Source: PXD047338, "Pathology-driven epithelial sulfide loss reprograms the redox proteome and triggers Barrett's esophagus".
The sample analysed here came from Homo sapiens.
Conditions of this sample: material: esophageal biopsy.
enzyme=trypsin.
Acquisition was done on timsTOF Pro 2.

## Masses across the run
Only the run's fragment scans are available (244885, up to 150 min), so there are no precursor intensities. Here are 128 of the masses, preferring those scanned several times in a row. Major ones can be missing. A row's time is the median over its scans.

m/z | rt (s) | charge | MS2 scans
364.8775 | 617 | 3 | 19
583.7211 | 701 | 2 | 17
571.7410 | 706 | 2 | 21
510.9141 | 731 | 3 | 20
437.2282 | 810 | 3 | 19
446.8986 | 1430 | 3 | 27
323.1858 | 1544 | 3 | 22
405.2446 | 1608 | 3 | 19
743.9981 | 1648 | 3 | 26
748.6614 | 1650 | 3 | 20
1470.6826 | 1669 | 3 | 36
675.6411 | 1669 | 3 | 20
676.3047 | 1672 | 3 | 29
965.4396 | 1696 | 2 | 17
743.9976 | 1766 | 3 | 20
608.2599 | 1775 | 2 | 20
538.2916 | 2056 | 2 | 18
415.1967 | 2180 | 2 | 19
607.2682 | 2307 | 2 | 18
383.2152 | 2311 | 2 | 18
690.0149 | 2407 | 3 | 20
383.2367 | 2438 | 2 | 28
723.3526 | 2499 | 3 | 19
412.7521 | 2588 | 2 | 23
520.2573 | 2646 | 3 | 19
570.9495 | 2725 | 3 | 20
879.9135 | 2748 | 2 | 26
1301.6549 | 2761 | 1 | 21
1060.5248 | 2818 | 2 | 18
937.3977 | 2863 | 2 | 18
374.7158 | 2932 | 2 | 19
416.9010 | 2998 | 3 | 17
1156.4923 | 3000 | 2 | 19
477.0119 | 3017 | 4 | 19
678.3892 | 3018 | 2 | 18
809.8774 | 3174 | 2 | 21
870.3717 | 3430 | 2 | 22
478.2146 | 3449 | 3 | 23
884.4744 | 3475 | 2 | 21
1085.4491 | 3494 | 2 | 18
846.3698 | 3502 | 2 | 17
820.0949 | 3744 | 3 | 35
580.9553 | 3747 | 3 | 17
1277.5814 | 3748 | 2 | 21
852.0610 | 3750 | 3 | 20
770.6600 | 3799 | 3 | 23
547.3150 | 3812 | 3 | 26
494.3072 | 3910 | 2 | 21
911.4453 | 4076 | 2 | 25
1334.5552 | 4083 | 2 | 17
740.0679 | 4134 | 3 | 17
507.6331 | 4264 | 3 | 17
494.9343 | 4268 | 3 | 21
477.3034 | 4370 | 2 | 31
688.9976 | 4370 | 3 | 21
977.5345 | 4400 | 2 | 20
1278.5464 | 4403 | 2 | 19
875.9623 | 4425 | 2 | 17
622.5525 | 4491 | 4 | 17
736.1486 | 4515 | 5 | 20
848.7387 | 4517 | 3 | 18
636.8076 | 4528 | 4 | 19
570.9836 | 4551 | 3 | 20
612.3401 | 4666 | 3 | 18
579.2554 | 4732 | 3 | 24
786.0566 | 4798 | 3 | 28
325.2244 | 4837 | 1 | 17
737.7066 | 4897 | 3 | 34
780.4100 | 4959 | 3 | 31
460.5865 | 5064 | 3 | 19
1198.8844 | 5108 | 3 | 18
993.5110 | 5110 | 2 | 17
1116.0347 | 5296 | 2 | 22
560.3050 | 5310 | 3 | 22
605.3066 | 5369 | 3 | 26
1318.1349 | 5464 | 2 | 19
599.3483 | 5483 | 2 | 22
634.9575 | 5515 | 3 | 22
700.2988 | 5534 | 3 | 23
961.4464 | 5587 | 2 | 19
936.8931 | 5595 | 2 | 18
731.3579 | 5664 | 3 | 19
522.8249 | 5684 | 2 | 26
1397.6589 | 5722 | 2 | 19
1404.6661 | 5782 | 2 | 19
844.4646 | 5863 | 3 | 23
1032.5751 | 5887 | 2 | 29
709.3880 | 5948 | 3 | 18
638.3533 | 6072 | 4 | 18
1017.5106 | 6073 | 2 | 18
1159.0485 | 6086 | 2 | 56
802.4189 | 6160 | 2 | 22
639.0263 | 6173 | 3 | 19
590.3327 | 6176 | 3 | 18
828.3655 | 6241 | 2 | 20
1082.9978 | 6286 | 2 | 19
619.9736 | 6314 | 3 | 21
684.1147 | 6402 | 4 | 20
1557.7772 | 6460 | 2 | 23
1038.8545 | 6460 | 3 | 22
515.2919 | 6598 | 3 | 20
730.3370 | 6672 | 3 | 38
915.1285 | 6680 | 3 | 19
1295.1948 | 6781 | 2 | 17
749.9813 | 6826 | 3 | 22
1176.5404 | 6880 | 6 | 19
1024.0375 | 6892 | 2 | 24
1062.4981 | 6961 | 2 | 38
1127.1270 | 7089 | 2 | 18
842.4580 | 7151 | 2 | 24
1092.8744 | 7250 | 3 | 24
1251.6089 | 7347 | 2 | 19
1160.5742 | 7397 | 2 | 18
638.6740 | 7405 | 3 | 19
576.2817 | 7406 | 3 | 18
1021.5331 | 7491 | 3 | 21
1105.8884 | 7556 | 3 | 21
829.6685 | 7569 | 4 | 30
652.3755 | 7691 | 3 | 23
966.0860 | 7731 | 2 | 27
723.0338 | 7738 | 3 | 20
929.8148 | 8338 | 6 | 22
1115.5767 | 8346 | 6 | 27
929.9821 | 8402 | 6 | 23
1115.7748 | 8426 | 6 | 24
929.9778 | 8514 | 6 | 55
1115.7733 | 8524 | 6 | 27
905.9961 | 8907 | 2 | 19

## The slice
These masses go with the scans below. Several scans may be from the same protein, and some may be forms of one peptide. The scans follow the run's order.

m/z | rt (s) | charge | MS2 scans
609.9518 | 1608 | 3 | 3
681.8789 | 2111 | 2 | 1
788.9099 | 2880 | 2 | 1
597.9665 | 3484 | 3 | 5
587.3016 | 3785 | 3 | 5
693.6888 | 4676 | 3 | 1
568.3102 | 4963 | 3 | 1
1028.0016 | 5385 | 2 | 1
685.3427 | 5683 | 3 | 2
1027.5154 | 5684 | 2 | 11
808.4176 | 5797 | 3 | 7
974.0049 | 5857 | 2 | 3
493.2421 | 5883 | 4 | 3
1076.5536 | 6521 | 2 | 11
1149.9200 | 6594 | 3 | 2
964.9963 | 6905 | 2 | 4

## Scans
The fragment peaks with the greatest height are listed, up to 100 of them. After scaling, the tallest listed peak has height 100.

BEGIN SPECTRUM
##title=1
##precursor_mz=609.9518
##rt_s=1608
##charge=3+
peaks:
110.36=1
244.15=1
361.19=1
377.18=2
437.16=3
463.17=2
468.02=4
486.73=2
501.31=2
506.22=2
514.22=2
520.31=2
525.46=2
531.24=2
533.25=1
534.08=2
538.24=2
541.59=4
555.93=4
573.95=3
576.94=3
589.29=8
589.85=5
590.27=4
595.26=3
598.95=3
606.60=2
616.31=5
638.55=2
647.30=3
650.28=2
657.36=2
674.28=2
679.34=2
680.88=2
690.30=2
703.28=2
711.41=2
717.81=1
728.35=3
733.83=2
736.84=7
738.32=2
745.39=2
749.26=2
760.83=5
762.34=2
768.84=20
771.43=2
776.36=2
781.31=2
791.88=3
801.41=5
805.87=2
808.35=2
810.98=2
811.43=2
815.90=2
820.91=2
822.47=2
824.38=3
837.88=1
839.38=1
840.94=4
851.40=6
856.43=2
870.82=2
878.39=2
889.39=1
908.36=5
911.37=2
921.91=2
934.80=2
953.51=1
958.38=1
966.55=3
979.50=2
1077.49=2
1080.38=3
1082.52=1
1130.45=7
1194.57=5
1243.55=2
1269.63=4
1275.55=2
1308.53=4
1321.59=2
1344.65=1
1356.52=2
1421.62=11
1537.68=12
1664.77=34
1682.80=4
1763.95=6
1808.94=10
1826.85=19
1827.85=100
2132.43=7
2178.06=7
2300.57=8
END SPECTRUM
Proposed peptide: YKDQDEEDRELIM(ox)K
Confidence: confident
Source protein: Ribosome quality control complex subunit NEMF (NEMF, O60524)
Fragment annotation:
520.31	y4
647.30	y10 2+
768.84	y12 2+ +DQ
1664.77	y13 +K
650.28	b5
908.36	b7 +EE
1308.53	b10 +DRE
1421.62	b11 +L
736.84	y12-CH4SO 2+
824.38	y13-NH3 2+
1827.85	parent

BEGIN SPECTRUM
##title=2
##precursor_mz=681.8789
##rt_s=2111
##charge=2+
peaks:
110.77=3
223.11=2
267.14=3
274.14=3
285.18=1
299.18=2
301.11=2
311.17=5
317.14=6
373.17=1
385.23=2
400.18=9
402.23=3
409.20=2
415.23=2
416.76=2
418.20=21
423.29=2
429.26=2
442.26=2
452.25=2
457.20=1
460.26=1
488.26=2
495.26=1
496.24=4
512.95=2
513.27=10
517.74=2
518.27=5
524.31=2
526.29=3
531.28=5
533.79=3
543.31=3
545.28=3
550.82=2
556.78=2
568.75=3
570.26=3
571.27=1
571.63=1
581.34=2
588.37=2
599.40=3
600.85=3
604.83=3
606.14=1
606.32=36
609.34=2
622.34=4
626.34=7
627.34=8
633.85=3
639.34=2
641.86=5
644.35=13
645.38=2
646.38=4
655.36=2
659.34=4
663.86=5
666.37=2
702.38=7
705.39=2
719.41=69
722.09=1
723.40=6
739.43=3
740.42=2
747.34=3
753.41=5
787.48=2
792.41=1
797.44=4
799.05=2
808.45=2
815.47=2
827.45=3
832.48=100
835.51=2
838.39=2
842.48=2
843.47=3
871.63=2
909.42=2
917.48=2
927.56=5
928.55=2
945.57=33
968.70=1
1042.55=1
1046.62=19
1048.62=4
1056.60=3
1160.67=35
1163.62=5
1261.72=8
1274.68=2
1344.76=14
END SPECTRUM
Proposed peptide: TTNTILLSSEKR
Confidence: confident
Source protein: Desmocollin-2 (DSC2, Q02487)
Fragment annotation:
606.32	y5
719.41	y6 +L
832.48	y7 +L
416.76	y7 2+
945.57	y8 +I
1046.62	y9 +T
1160.67	y10 +N
1261.72	y11 +T
317.14	b3 +TTN
418.20	b4 +T
531.28	b5 +I
644.35	b6 +L
415.23	y3-NH3
702.38	y6-NH3
815.47	y7-NH3
927.56	y8-H2O
928.55	y8-NH3
622.34	y11-H2O 2+
400.18	b4-H2O
513.27	b5-H2O
626.34	b6-H2O
627.34	b6-NH3
739.43	b7-H2O
740.42	b7-NH3
827.45	b8-NH3
1042.55	b10-H2O
442.26	internal NTIL

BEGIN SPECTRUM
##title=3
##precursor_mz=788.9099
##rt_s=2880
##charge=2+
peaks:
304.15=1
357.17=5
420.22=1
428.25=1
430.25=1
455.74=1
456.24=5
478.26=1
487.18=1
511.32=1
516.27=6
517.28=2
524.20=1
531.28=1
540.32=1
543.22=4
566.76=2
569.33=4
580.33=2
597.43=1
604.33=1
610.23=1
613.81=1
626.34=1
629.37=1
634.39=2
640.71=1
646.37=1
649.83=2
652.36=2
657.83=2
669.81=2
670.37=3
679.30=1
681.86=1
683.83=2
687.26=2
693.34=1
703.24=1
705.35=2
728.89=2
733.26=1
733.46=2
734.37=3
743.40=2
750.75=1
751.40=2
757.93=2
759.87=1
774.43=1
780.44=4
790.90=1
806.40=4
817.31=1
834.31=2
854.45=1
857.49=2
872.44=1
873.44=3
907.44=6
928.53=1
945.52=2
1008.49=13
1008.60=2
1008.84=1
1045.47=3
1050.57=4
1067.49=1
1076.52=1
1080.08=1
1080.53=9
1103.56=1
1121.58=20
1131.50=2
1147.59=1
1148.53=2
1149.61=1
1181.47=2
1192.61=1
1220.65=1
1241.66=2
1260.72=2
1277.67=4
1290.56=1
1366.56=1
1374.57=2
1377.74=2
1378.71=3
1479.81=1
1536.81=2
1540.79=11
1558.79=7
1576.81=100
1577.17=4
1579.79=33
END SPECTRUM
Proposed peptide: PTTGVITTTSSQLDR
Confidence: confident
Source protein: Desmocollin-2 (DSC2, Q02487)
Fragment annotation:
531.28	y4
705.35	y6 +SS
806.40	y7 +T
907.44	y8 +T
1008.49	y9 +T
1121.58	y10 +I
1220.65	y11 +V
1277.67	y12 +G
1378.71	y13 +T
357.17	b4
456.24	b5 +V
569.33	b6 +I
670.37	b7 +T
1103.56	y10-H2O
652.36	b7-H2O
854.45	b9-H2O
1576.81	parent

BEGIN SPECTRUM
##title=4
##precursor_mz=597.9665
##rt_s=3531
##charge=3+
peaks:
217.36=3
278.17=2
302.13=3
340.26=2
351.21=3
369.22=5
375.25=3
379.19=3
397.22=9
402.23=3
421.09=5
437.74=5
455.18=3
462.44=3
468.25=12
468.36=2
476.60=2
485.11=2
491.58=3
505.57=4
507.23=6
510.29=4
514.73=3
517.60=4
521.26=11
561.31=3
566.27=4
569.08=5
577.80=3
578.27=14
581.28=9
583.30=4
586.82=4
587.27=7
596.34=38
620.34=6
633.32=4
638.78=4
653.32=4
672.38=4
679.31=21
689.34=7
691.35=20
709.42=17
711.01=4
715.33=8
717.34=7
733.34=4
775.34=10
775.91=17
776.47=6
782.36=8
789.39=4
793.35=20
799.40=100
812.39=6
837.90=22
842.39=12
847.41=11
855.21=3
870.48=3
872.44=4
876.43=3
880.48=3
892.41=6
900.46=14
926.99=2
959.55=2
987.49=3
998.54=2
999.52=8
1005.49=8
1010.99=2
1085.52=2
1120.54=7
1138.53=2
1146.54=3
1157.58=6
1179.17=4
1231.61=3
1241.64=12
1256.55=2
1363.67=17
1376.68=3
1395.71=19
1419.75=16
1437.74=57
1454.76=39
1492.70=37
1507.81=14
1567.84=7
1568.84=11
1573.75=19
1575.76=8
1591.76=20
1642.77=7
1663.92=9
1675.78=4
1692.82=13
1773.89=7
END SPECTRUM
Proposed peptide: VTVEDKDLVNTANW(diox)R
Confidence: probable
Source protein: Desmocollin-2 (DSC2, Q02487)
Fragment annotation:
507.23	y3 +NW(diox)R
578.27	y4 +A
679.31	y5 +T
793.35	y6 +N
892.41	y7 +V
1005.49	y8 +L
1120.54	y9 +D
1363.67	y11 +DK
1492.70	y12 +E
1591.76	y13 +V
1692.82	y14 +T
900.46	b8
999.52	b9 +V
775.34	y6-H2O
987.49	y8-H2O
1231.61	y10-NH3
1573.75	y13-H2O
1675.78	y14-NH3
837.90	y14-H2O 2+
691.35	b13-H2O 2+

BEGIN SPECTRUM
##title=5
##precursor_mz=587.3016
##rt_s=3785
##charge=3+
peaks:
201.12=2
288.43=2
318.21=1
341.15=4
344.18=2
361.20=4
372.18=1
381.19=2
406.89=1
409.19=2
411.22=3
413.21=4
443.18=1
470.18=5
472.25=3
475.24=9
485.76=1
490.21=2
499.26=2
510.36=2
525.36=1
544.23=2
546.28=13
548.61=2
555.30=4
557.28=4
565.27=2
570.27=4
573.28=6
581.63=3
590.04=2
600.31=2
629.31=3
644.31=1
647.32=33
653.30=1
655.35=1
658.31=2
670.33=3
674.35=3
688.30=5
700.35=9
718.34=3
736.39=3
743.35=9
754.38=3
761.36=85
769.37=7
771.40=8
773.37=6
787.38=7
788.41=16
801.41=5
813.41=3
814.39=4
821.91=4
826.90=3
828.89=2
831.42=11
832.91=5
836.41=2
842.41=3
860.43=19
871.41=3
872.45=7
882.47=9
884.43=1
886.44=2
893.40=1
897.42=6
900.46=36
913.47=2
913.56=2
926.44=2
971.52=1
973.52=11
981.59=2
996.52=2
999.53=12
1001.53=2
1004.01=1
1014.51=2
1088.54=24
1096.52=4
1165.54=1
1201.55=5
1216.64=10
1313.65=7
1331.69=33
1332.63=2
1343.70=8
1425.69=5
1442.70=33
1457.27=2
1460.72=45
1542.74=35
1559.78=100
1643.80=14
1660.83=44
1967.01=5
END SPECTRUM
Relative to scan 4, the neutral mass is about 31.99 Da lighter. The peaks in common include that scan's b8 and b9. Moved by the same mass: scan 4's y3 to 475.24, y4 to 546.28, y5 to 647.32, y6 to 761.36, y7 to 860.43.
Proposed peptide: VTVEDKDLVNTANWR
Confidence: confident
Source protein: Desmocollin-2 (DSC2, Q02487)
Fragment annotation:
361.20	y2 +WR
475.24	y3 +N
546.28	y4 +A
647.32	y5 +T
761.36	y6 +N
381.19	y6 2+
860.43	y7 +V
973.52	y8 +L
1088.54	y9 +D
1216.64	y10 +K
1331.69	y11 +D
1460.72	y12 +E
1559.78	y13 +V
1660.83	y14 +T
201.12	b2 +VT
787.38	b7
900.46	b8 +L
999.53	b9 +V
557.28	b10 2+ +N
700.35	b13 2+ +TAN
629.31	y5-H2O
743.35	y6-H2O
372.18	y6-H2O 2+
600.31	y10-NH3 2+
1313.65	y11-H2O
1442.70	y12-H2O
1542.74	y13-NH3
771.40	y13-H2O 2+
1643.80	y14-NH3
821.91	y14-H2O 2+
411.22	b4-H2O
769.37	b7-H2O
882.47	b8-H2O
581.63	parent-NH3 3+

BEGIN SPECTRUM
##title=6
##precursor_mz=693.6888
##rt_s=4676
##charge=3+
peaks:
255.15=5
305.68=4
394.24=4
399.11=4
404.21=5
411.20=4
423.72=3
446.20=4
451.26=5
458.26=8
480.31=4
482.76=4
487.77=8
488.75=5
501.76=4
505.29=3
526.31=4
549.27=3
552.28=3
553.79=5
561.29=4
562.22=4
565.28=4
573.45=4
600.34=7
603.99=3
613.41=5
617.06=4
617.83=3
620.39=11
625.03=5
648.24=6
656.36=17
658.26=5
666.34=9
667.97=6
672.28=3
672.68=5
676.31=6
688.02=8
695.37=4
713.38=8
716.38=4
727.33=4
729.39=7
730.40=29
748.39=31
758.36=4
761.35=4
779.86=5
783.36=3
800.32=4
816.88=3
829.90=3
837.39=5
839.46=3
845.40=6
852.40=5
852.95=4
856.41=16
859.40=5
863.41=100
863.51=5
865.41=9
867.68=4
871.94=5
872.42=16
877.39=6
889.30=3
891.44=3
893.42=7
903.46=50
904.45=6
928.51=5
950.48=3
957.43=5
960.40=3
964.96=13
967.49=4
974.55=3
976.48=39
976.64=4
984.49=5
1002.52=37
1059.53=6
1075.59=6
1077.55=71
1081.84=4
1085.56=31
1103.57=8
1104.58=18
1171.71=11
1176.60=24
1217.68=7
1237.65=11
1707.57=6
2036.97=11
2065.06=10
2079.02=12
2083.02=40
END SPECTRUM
Proposed peptide: KLTDPTGW(kyn)VTIDENTGSIK
Confidence: probable
Source protein: Desmocollin-2 (DSC2, Q02487)
Fragment annotation:
505.29	y5
748.39	y7 +EN
863.41	y8 +D
976.48	y9 +I
488.75	y9 2+
1077.55	y10 +T
1176.60	y11 +V
458.26	b4
656.36	b6 +PT
713.38	b7 +G
903.46	b8 +W(kyn)
1002.52	b9 +V
501.76	b9 2+
1103.57	b10 +T
552.28	b10 2+
666.34	b12 2+ +ID
845.40	y8-H2O
1059.53	y10-H2O
967.49	y18-NH3 2+
695.37	b7-H2O
1085.56	b10-H2O
829.90	b15-NH3 2+
688.02	parent-NH3 3+

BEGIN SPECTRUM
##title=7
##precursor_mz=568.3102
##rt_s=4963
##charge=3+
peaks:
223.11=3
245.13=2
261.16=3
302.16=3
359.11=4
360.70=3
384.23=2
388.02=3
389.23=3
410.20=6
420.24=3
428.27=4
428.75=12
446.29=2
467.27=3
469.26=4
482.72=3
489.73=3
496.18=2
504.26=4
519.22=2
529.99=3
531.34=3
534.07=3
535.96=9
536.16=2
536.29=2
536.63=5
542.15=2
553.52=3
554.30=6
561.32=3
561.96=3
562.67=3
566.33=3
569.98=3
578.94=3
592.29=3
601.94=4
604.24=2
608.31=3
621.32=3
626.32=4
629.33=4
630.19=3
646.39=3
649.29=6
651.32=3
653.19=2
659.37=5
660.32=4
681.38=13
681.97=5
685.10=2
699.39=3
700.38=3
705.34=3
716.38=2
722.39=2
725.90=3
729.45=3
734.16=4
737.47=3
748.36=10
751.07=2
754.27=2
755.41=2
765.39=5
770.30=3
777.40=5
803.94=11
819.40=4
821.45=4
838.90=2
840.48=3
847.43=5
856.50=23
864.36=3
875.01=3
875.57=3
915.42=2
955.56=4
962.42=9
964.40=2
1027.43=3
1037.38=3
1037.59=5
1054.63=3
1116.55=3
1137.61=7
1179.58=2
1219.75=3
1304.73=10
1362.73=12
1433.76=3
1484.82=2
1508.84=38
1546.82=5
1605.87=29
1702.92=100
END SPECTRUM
Proposed peptide: PPFGSYVVPITVRDR
Confidence: confident
Source protein: Desmocollin-2 (DSC2, Q02487)
Fragment annotation:
856.50	y7
428.75	y7 2+
955.56	y8 +V
1054.63	y9 +V
1304.73	y11 +SY
681.38	y12 2+ +G
1605.87	y14 +PF
535.96	y14 3+
649.29	b6
748.36	b7 +V
847.43	b8 +V
420.24	y7-NH3 2+
1702.92	parent

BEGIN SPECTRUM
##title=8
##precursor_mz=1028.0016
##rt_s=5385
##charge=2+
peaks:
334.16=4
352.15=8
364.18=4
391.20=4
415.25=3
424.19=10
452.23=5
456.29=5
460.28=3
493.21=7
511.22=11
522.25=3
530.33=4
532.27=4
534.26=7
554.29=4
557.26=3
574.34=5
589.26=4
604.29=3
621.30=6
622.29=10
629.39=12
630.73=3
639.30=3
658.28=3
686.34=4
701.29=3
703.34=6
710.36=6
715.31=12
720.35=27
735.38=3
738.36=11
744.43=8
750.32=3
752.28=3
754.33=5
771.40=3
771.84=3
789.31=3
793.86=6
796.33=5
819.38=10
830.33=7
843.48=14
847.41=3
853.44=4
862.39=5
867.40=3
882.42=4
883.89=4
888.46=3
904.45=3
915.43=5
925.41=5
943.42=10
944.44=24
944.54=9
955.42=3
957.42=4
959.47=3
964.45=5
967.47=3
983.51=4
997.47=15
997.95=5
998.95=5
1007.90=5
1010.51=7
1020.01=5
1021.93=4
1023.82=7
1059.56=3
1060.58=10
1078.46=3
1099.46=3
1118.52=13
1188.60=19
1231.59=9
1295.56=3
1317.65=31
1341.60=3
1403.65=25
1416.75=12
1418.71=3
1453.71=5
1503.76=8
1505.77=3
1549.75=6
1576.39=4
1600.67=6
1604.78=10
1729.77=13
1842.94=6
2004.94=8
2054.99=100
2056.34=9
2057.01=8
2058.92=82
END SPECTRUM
Proposed peptide: TSYVTSVEEN(deam)TVDVEILR
Confidence: confident
Source protein: Desmocollin-2 (DSC2, Q02487)
Fragment annotation:
530.33	y4
629.39	y5 +V
744.43	y6 +D
843.48	y7 +V
944.54	y8 +T
1059.56	y9 +N(deam)
1188.60	y10 +E
1317.65	y11 +E
1503.76	y13 +SV
1604.78	y14 +T
352.15	b3 +TSY
639.30	b6 +VTS
738.36	b7 +V
867.40	b8 +E
534.26	b5-H2O
720.35	b7-H2O
710.36	a7
2054.99	parent
364.18	internal YVT

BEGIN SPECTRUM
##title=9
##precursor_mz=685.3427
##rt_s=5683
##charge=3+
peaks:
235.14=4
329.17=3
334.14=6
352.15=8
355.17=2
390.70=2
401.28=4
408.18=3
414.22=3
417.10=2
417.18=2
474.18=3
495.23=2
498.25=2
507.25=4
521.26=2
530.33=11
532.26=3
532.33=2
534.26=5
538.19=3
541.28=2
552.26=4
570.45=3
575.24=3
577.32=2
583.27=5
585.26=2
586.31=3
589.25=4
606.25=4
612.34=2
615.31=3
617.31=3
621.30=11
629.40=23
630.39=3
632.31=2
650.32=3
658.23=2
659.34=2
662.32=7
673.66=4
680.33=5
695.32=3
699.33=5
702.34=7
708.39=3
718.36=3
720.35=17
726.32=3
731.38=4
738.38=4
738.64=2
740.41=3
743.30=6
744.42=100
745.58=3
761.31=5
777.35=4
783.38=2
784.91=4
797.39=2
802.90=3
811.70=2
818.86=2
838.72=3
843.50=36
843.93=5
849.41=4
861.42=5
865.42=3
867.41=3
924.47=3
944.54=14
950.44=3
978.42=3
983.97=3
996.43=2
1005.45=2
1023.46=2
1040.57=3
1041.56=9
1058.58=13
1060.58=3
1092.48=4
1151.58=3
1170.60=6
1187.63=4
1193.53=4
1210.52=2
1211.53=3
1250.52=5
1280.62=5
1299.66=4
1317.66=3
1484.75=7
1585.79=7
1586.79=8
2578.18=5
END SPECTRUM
Relative to scan 8, this peptide measures about 0.98 Da lighter. Recurring here: that scan's b3, b7, b8, y4, y5, y6, y7 and y8. Moved by the same mass: scan 8's y9 to 1058.58, y10 to 1187.63.
Proposed peptide: TSYVTSVEENTVDVEILR
Confidence: confident
Source protein: Desmocollin-2 (DSC2, Q02487)
Fragment annotation:
401.28	y3 +ILR
530.33	y4 +E
629.40	y5 +V
744.42	y6 +D
843.50	y7 +V
944.54	y8 +T
1058.58	y9 +N
1187.63	y10 +E
352.15	b3 +TSY
552.26	b5 +VT
738.38	b7 +SV
867.41	b8 +E
996.43	b9 +E
1211.53	b11 +NT
1040.57	y9-H2O
1041.56	y9-NH3
1170.60	y10-NH3
1299.66	y11-NH3
650.32	y11-NH3 2+
1484.75	y13-H2O
1585.79	y14-H2O
1586.79	y14-NH3
924.47	y16-H2O 2+
334.14	b3-H2O
534.26	b5-H2O
621.30	b6-H2O
720.35	b7-H2O
849.41	b8-H2O
978.42	b9-H2O
1092.48	b10-H2O
1193.53	b11-H2O
474.18	internal EENT

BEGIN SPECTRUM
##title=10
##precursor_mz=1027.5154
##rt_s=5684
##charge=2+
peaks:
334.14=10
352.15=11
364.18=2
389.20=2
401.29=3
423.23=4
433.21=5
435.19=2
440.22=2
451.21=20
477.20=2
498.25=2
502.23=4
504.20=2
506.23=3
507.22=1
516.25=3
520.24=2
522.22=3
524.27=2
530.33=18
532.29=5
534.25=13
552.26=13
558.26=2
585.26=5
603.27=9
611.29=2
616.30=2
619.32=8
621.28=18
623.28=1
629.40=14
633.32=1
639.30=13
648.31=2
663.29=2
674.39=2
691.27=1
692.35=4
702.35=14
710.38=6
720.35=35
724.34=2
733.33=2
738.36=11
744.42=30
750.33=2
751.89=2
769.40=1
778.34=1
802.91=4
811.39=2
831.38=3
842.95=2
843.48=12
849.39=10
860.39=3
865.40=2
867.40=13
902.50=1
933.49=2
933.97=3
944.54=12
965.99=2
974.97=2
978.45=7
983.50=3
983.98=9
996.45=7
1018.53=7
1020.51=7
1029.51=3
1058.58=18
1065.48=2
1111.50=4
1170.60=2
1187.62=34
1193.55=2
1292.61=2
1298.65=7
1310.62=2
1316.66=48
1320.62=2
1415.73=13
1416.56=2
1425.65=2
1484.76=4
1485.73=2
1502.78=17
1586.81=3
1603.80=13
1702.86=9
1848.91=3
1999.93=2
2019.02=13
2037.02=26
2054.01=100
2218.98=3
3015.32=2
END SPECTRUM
The same neutral mass as scan 9, at another charge and at about the same time. The peaks in common include that scan's y3, y4, y5, y6, y7, y8, y9 and y10.
Proposed peptide: TSYVTSVEENTVDVEILR
Confidence: confident
Source protein: Desmocollin-2 (DSC2, Q02487)
Fragment annotation:
401.29	y3 +ILR
530.33	y4 +E
629.40	y5 +V
744.42	y6 +D
843.48	y7 +V
944.54	y8 +T
1058.58	y9 +N
1187.62	y10 +E
1316.66	y11 +E
1415.73	y12 +V
1502.78	y13 +S
751.89	y13 2+
1603.80	y14 +T
1702.86	y15 +V
933.49	y16 2+ +Y
352.15	b3 +TSY
451.21	b4 +V
552.26	b5 +T
639.30	b6 +S
738.36	b7 +V
867.40	b8 +E
996.45	b9 +E
1310.62	b12 +NTV
1425.65	b13 +D
1170.60	y10-NH3
1298.65	y11-H2O
1484.76	y13-H2O
1485.73	y13-NH3
1586.81	y14-NH3
842.95	y15-H2O 2+
1848.91	y16-NH3
334.14	b3-H2O
433.21	b4-H2O
534.25	b5-H2O
621.28	b6-H2O
720.35	b7-H2O
849.39	b8-H2O
978.45	b9-H2O
1193.55	b11-H2O
1292.61	b12-H2O
524.27	a5
1018.53	parent-H2O 2+
2054.01	parent
364.18	internal YVT

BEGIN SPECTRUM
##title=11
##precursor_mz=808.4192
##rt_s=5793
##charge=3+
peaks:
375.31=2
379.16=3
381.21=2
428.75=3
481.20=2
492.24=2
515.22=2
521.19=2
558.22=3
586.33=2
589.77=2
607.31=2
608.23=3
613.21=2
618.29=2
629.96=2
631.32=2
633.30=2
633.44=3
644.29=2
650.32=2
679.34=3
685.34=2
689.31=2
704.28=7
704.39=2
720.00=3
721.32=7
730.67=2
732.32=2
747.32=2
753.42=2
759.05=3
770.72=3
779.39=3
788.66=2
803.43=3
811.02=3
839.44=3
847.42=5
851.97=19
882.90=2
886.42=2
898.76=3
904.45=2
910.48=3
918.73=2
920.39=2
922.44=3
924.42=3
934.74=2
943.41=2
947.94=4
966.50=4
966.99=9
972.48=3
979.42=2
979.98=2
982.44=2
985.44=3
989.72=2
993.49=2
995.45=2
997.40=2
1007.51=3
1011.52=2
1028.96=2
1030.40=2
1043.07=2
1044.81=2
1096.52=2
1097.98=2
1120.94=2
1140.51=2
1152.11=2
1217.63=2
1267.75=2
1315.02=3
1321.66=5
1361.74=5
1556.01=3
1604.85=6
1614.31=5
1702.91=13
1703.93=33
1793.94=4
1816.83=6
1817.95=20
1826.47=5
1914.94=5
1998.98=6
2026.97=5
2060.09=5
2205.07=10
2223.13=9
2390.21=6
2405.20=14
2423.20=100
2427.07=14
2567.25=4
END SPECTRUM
Proposed peptide: LSYQNDPPFGSYVVPITVRDR
Confidence: probable
Source protein: Desmocollin-2 (DSC2, Q02487)
Fragment annotation:
428.75	y7 2+
1361.74	y12
803.43	y14 2+ +PF
1702.91	y15 +P
851.97	y15 2+
1817.95	y16 +D
966.50	y17 2+ +N
2060.09	y18 +Q
2223.13	y19 +Y
770.72	y20 3+ +S
492.24	b4
721.32	b6 +ND
1914.94	y17-NH3
2205.07	y19-H2O
704.28	b6-NH3
379.16	internal SYQ
521.19	internal YQND
966.99	y17 2+ isotope

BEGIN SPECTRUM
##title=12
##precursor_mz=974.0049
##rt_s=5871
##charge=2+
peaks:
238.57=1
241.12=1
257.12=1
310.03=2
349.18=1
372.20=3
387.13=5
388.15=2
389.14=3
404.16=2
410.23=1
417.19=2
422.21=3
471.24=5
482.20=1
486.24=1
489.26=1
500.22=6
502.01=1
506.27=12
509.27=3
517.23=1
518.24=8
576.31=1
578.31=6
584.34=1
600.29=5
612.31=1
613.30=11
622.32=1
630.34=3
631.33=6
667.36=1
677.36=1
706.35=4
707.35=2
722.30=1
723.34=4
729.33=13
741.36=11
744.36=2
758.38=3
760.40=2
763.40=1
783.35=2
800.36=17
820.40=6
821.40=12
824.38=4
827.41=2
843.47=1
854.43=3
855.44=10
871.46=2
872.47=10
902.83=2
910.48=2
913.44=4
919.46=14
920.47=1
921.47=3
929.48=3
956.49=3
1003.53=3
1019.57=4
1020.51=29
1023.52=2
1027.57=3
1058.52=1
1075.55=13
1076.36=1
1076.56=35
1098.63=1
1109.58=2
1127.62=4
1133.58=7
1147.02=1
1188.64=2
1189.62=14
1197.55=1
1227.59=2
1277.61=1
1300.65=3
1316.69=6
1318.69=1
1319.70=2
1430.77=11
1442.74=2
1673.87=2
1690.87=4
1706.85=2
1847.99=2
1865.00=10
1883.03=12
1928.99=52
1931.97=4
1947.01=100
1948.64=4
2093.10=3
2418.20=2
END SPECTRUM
Proposed peptide: unknown

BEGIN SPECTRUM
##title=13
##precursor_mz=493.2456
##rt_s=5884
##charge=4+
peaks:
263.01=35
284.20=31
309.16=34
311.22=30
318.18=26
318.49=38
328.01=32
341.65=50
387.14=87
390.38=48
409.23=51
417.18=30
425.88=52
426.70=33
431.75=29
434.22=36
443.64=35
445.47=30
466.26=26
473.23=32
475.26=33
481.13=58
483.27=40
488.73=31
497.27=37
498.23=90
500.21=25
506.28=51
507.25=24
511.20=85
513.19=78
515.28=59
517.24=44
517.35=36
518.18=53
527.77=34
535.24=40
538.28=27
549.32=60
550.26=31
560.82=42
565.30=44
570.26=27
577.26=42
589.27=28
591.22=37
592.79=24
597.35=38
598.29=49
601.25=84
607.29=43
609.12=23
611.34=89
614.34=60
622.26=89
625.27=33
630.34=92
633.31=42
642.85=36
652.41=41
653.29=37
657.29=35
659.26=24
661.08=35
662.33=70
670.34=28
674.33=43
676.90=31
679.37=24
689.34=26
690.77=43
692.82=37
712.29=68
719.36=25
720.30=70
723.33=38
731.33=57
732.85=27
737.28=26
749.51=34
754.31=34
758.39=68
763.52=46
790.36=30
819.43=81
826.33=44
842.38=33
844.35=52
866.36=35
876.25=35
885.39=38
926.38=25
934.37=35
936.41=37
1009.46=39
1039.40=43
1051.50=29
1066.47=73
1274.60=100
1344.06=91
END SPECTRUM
Proposed peptide: no peptide assigned

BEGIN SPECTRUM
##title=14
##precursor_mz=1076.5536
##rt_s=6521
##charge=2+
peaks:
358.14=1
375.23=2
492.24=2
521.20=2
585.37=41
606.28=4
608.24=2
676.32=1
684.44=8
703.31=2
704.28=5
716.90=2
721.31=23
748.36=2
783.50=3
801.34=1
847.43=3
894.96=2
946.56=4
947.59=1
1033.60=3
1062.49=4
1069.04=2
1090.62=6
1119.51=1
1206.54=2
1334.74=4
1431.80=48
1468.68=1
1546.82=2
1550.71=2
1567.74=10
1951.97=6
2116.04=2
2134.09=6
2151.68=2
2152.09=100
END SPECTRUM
Compared with scan 11, this peptide measures about 271.14 Da lighter. The peaks in common include that scan's b4 and b6. Shifted by that mass: scan 11's y12 to 1090.62 (y10 here), y15 to 1431.80 (y13 here), y16 to 1546.82 (y14 here), y19 to 1951.97 (y17 here).
Proposed peptide: LSYQNDPPFGSYVVPITVR
Confidence: confident
Source protein: Desmocollin-2 (DSC2, Q02487)
Fragment annotation:
375.23	y3 +TVR
585.37	y5 +PI
684.44	y6 +V
783.50	y7 +V
946.56	y8 +Y
1033.60	y9 +S
1090.62	y10 +G
1334.74	y12 +PF
1431.80	y13 +P
1546.82	y14 +D
894.96	y16 2+ +QN
1951.97	y17 +Y
492.24	b4
606.28	b5 +N
721.31	b6 +D
1062.49	b9 +PPF
1119.51	b10 +G
1206.54	b11 +S
1468.68	b13 +YV
1567.74	b14 +V
704.28	b6-NH3
801.34	b7-NH3
1550.71	b14-NH3
2152.09	parent
521.20	internal YQND

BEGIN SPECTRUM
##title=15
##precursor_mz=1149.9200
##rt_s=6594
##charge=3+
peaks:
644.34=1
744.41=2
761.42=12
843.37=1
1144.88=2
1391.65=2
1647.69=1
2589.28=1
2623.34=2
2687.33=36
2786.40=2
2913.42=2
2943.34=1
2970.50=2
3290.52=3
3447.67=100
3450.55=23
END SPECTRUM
Proposed peptide: YSIIGQVPPSPTLFSM(ox)HPTTGVITTTSSQLDR
Confidence: possible
Source protein: Desmocollin-2 (DSC2, Q02487), if the peptide is right
Fragment annotation:
2687.33	y25
2786.40	y26 +V
761.42	b7
2623.34	y25-CH4SO
644.34	b6-H2O
744.41	b7-NH3

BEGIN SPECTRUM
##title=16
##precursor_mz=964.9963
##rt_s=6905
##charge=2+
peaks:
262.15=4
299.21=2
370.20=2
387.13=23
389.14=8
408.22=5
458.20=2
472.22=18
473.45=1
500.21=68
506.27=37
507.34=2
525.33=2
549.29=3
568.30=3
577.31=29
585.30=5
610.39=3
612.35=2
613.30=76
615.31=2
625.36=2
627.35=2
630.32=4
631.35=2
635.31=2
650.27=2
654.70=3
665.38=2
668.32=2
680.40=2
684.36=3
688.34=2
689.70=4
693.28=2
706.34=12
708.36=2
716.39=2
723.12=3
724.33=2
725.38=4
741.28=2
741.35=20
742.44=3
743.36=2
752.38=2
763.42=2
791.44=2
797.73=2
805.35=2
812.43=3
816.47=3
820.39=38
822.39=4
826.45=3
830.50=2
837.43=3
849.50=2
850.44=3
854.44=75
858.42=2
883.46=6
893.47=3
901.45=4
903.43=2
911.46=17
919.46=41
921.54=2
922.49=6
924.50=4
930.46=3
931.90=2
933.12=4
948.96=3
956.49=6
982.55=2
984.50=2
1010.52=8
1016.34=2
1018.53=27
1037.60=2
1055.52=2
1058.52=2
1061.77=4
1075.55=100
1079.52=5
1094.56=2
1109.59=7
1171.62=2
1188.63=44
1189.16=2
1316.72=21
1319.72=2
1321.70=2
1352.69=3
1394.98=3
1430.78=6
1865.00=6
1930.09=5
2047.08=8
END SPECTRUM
Proposed peptide: (pyro)-QQM(ox)ILQIGVVNEAPFSR
Confidence: confident
Source protein: Desmocollin-2 (DSC2, Q02487)
Fragment annotation:
262.15	y2 +SR
506.27	y4 +PF
577.31	y5 +A
706.34	y6 +E
820.39	y7 +N
919.46	y8 +V
1018.53	y9 +V
1075.55	y10 +G
1188.63	y11 +I
387.13	b3 +(pyro)-QQM(ox)
500.21	b4 +I
613.30	b5 +L
741.35	b6 +Q
854.44	b7 +I
911.46	b8 +G
1010.52	b9 +V
1109.59	b10 +V
1352.69	b12 +NE
688.34	y6-H2O
901.45	y8-H2O
1058.52	y10-NH3
1171.62	y11-NH3
763.42	y14-NH3 2+
724.33	b6-NH3
837.43	b7-NH3
472.22	a4
585.30	a5
826.45	a7
883.46	a8
956.49	parent-NH3 2+
370.20	internal GVVN

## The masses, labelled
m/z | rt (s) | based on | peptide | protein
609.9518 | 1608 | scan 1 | YKDQDEEDRELIM(ox)K | NEMF
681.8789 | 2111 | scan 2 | TTNTILLSSEKR | DSC2
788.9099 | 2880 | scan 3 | PTTGVITTTSSQLDR | DSC2
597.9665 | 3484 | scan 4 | VTVEDKDLVNTANW(diox)R | DSC2
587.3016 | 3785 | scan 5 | VTVEDKDLVNTANWR | DSC2
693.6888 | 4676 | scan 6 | KLTDPTGW(kyn)VTIDENTGSIK | DSC2
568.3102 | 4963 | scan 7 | PPFGSYVVPITVRDR | DSC2
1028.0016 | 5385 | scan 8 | TSYVTSVEEN(deam)TVDVEILR | DSC2
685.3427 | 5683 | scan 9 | TSYVTSVEENTVDVEILR | DSC2
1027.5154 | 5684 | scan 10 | TSYVTSVEENTVDVEILR | DSC2
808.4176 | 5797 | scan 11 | LSYQNDPPFGSYVVPITVRDR | DSC2
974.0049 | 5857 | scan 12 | not assigned | -
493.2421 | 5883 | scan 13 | not assigned | -
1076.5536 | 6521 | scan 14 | LSYQNDPPFGSYVVPITVR | DSC2
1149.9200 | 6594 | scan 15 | YSIIGQVPPSPTLFSM(ox)HPTTGVITTTSSQLDR (uncertain) | DSC2, if the peptide is right
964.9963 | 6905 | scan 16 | (pyro)-QQM(ox)ILQIGVVNEAPFSR | DSC2

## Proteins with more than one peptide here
- Scans 2, 3, 4, 5, 6, 7, 8, 9, 10, 11, 14 and 16: 9 peptides of Desmocollin-2 (DSC2, Q02487). These scans cover residues 81-92, 299-313, 358-390, 429-445, 510-528 and 635-655 of its 901 residues. Scan 15 may belong here too.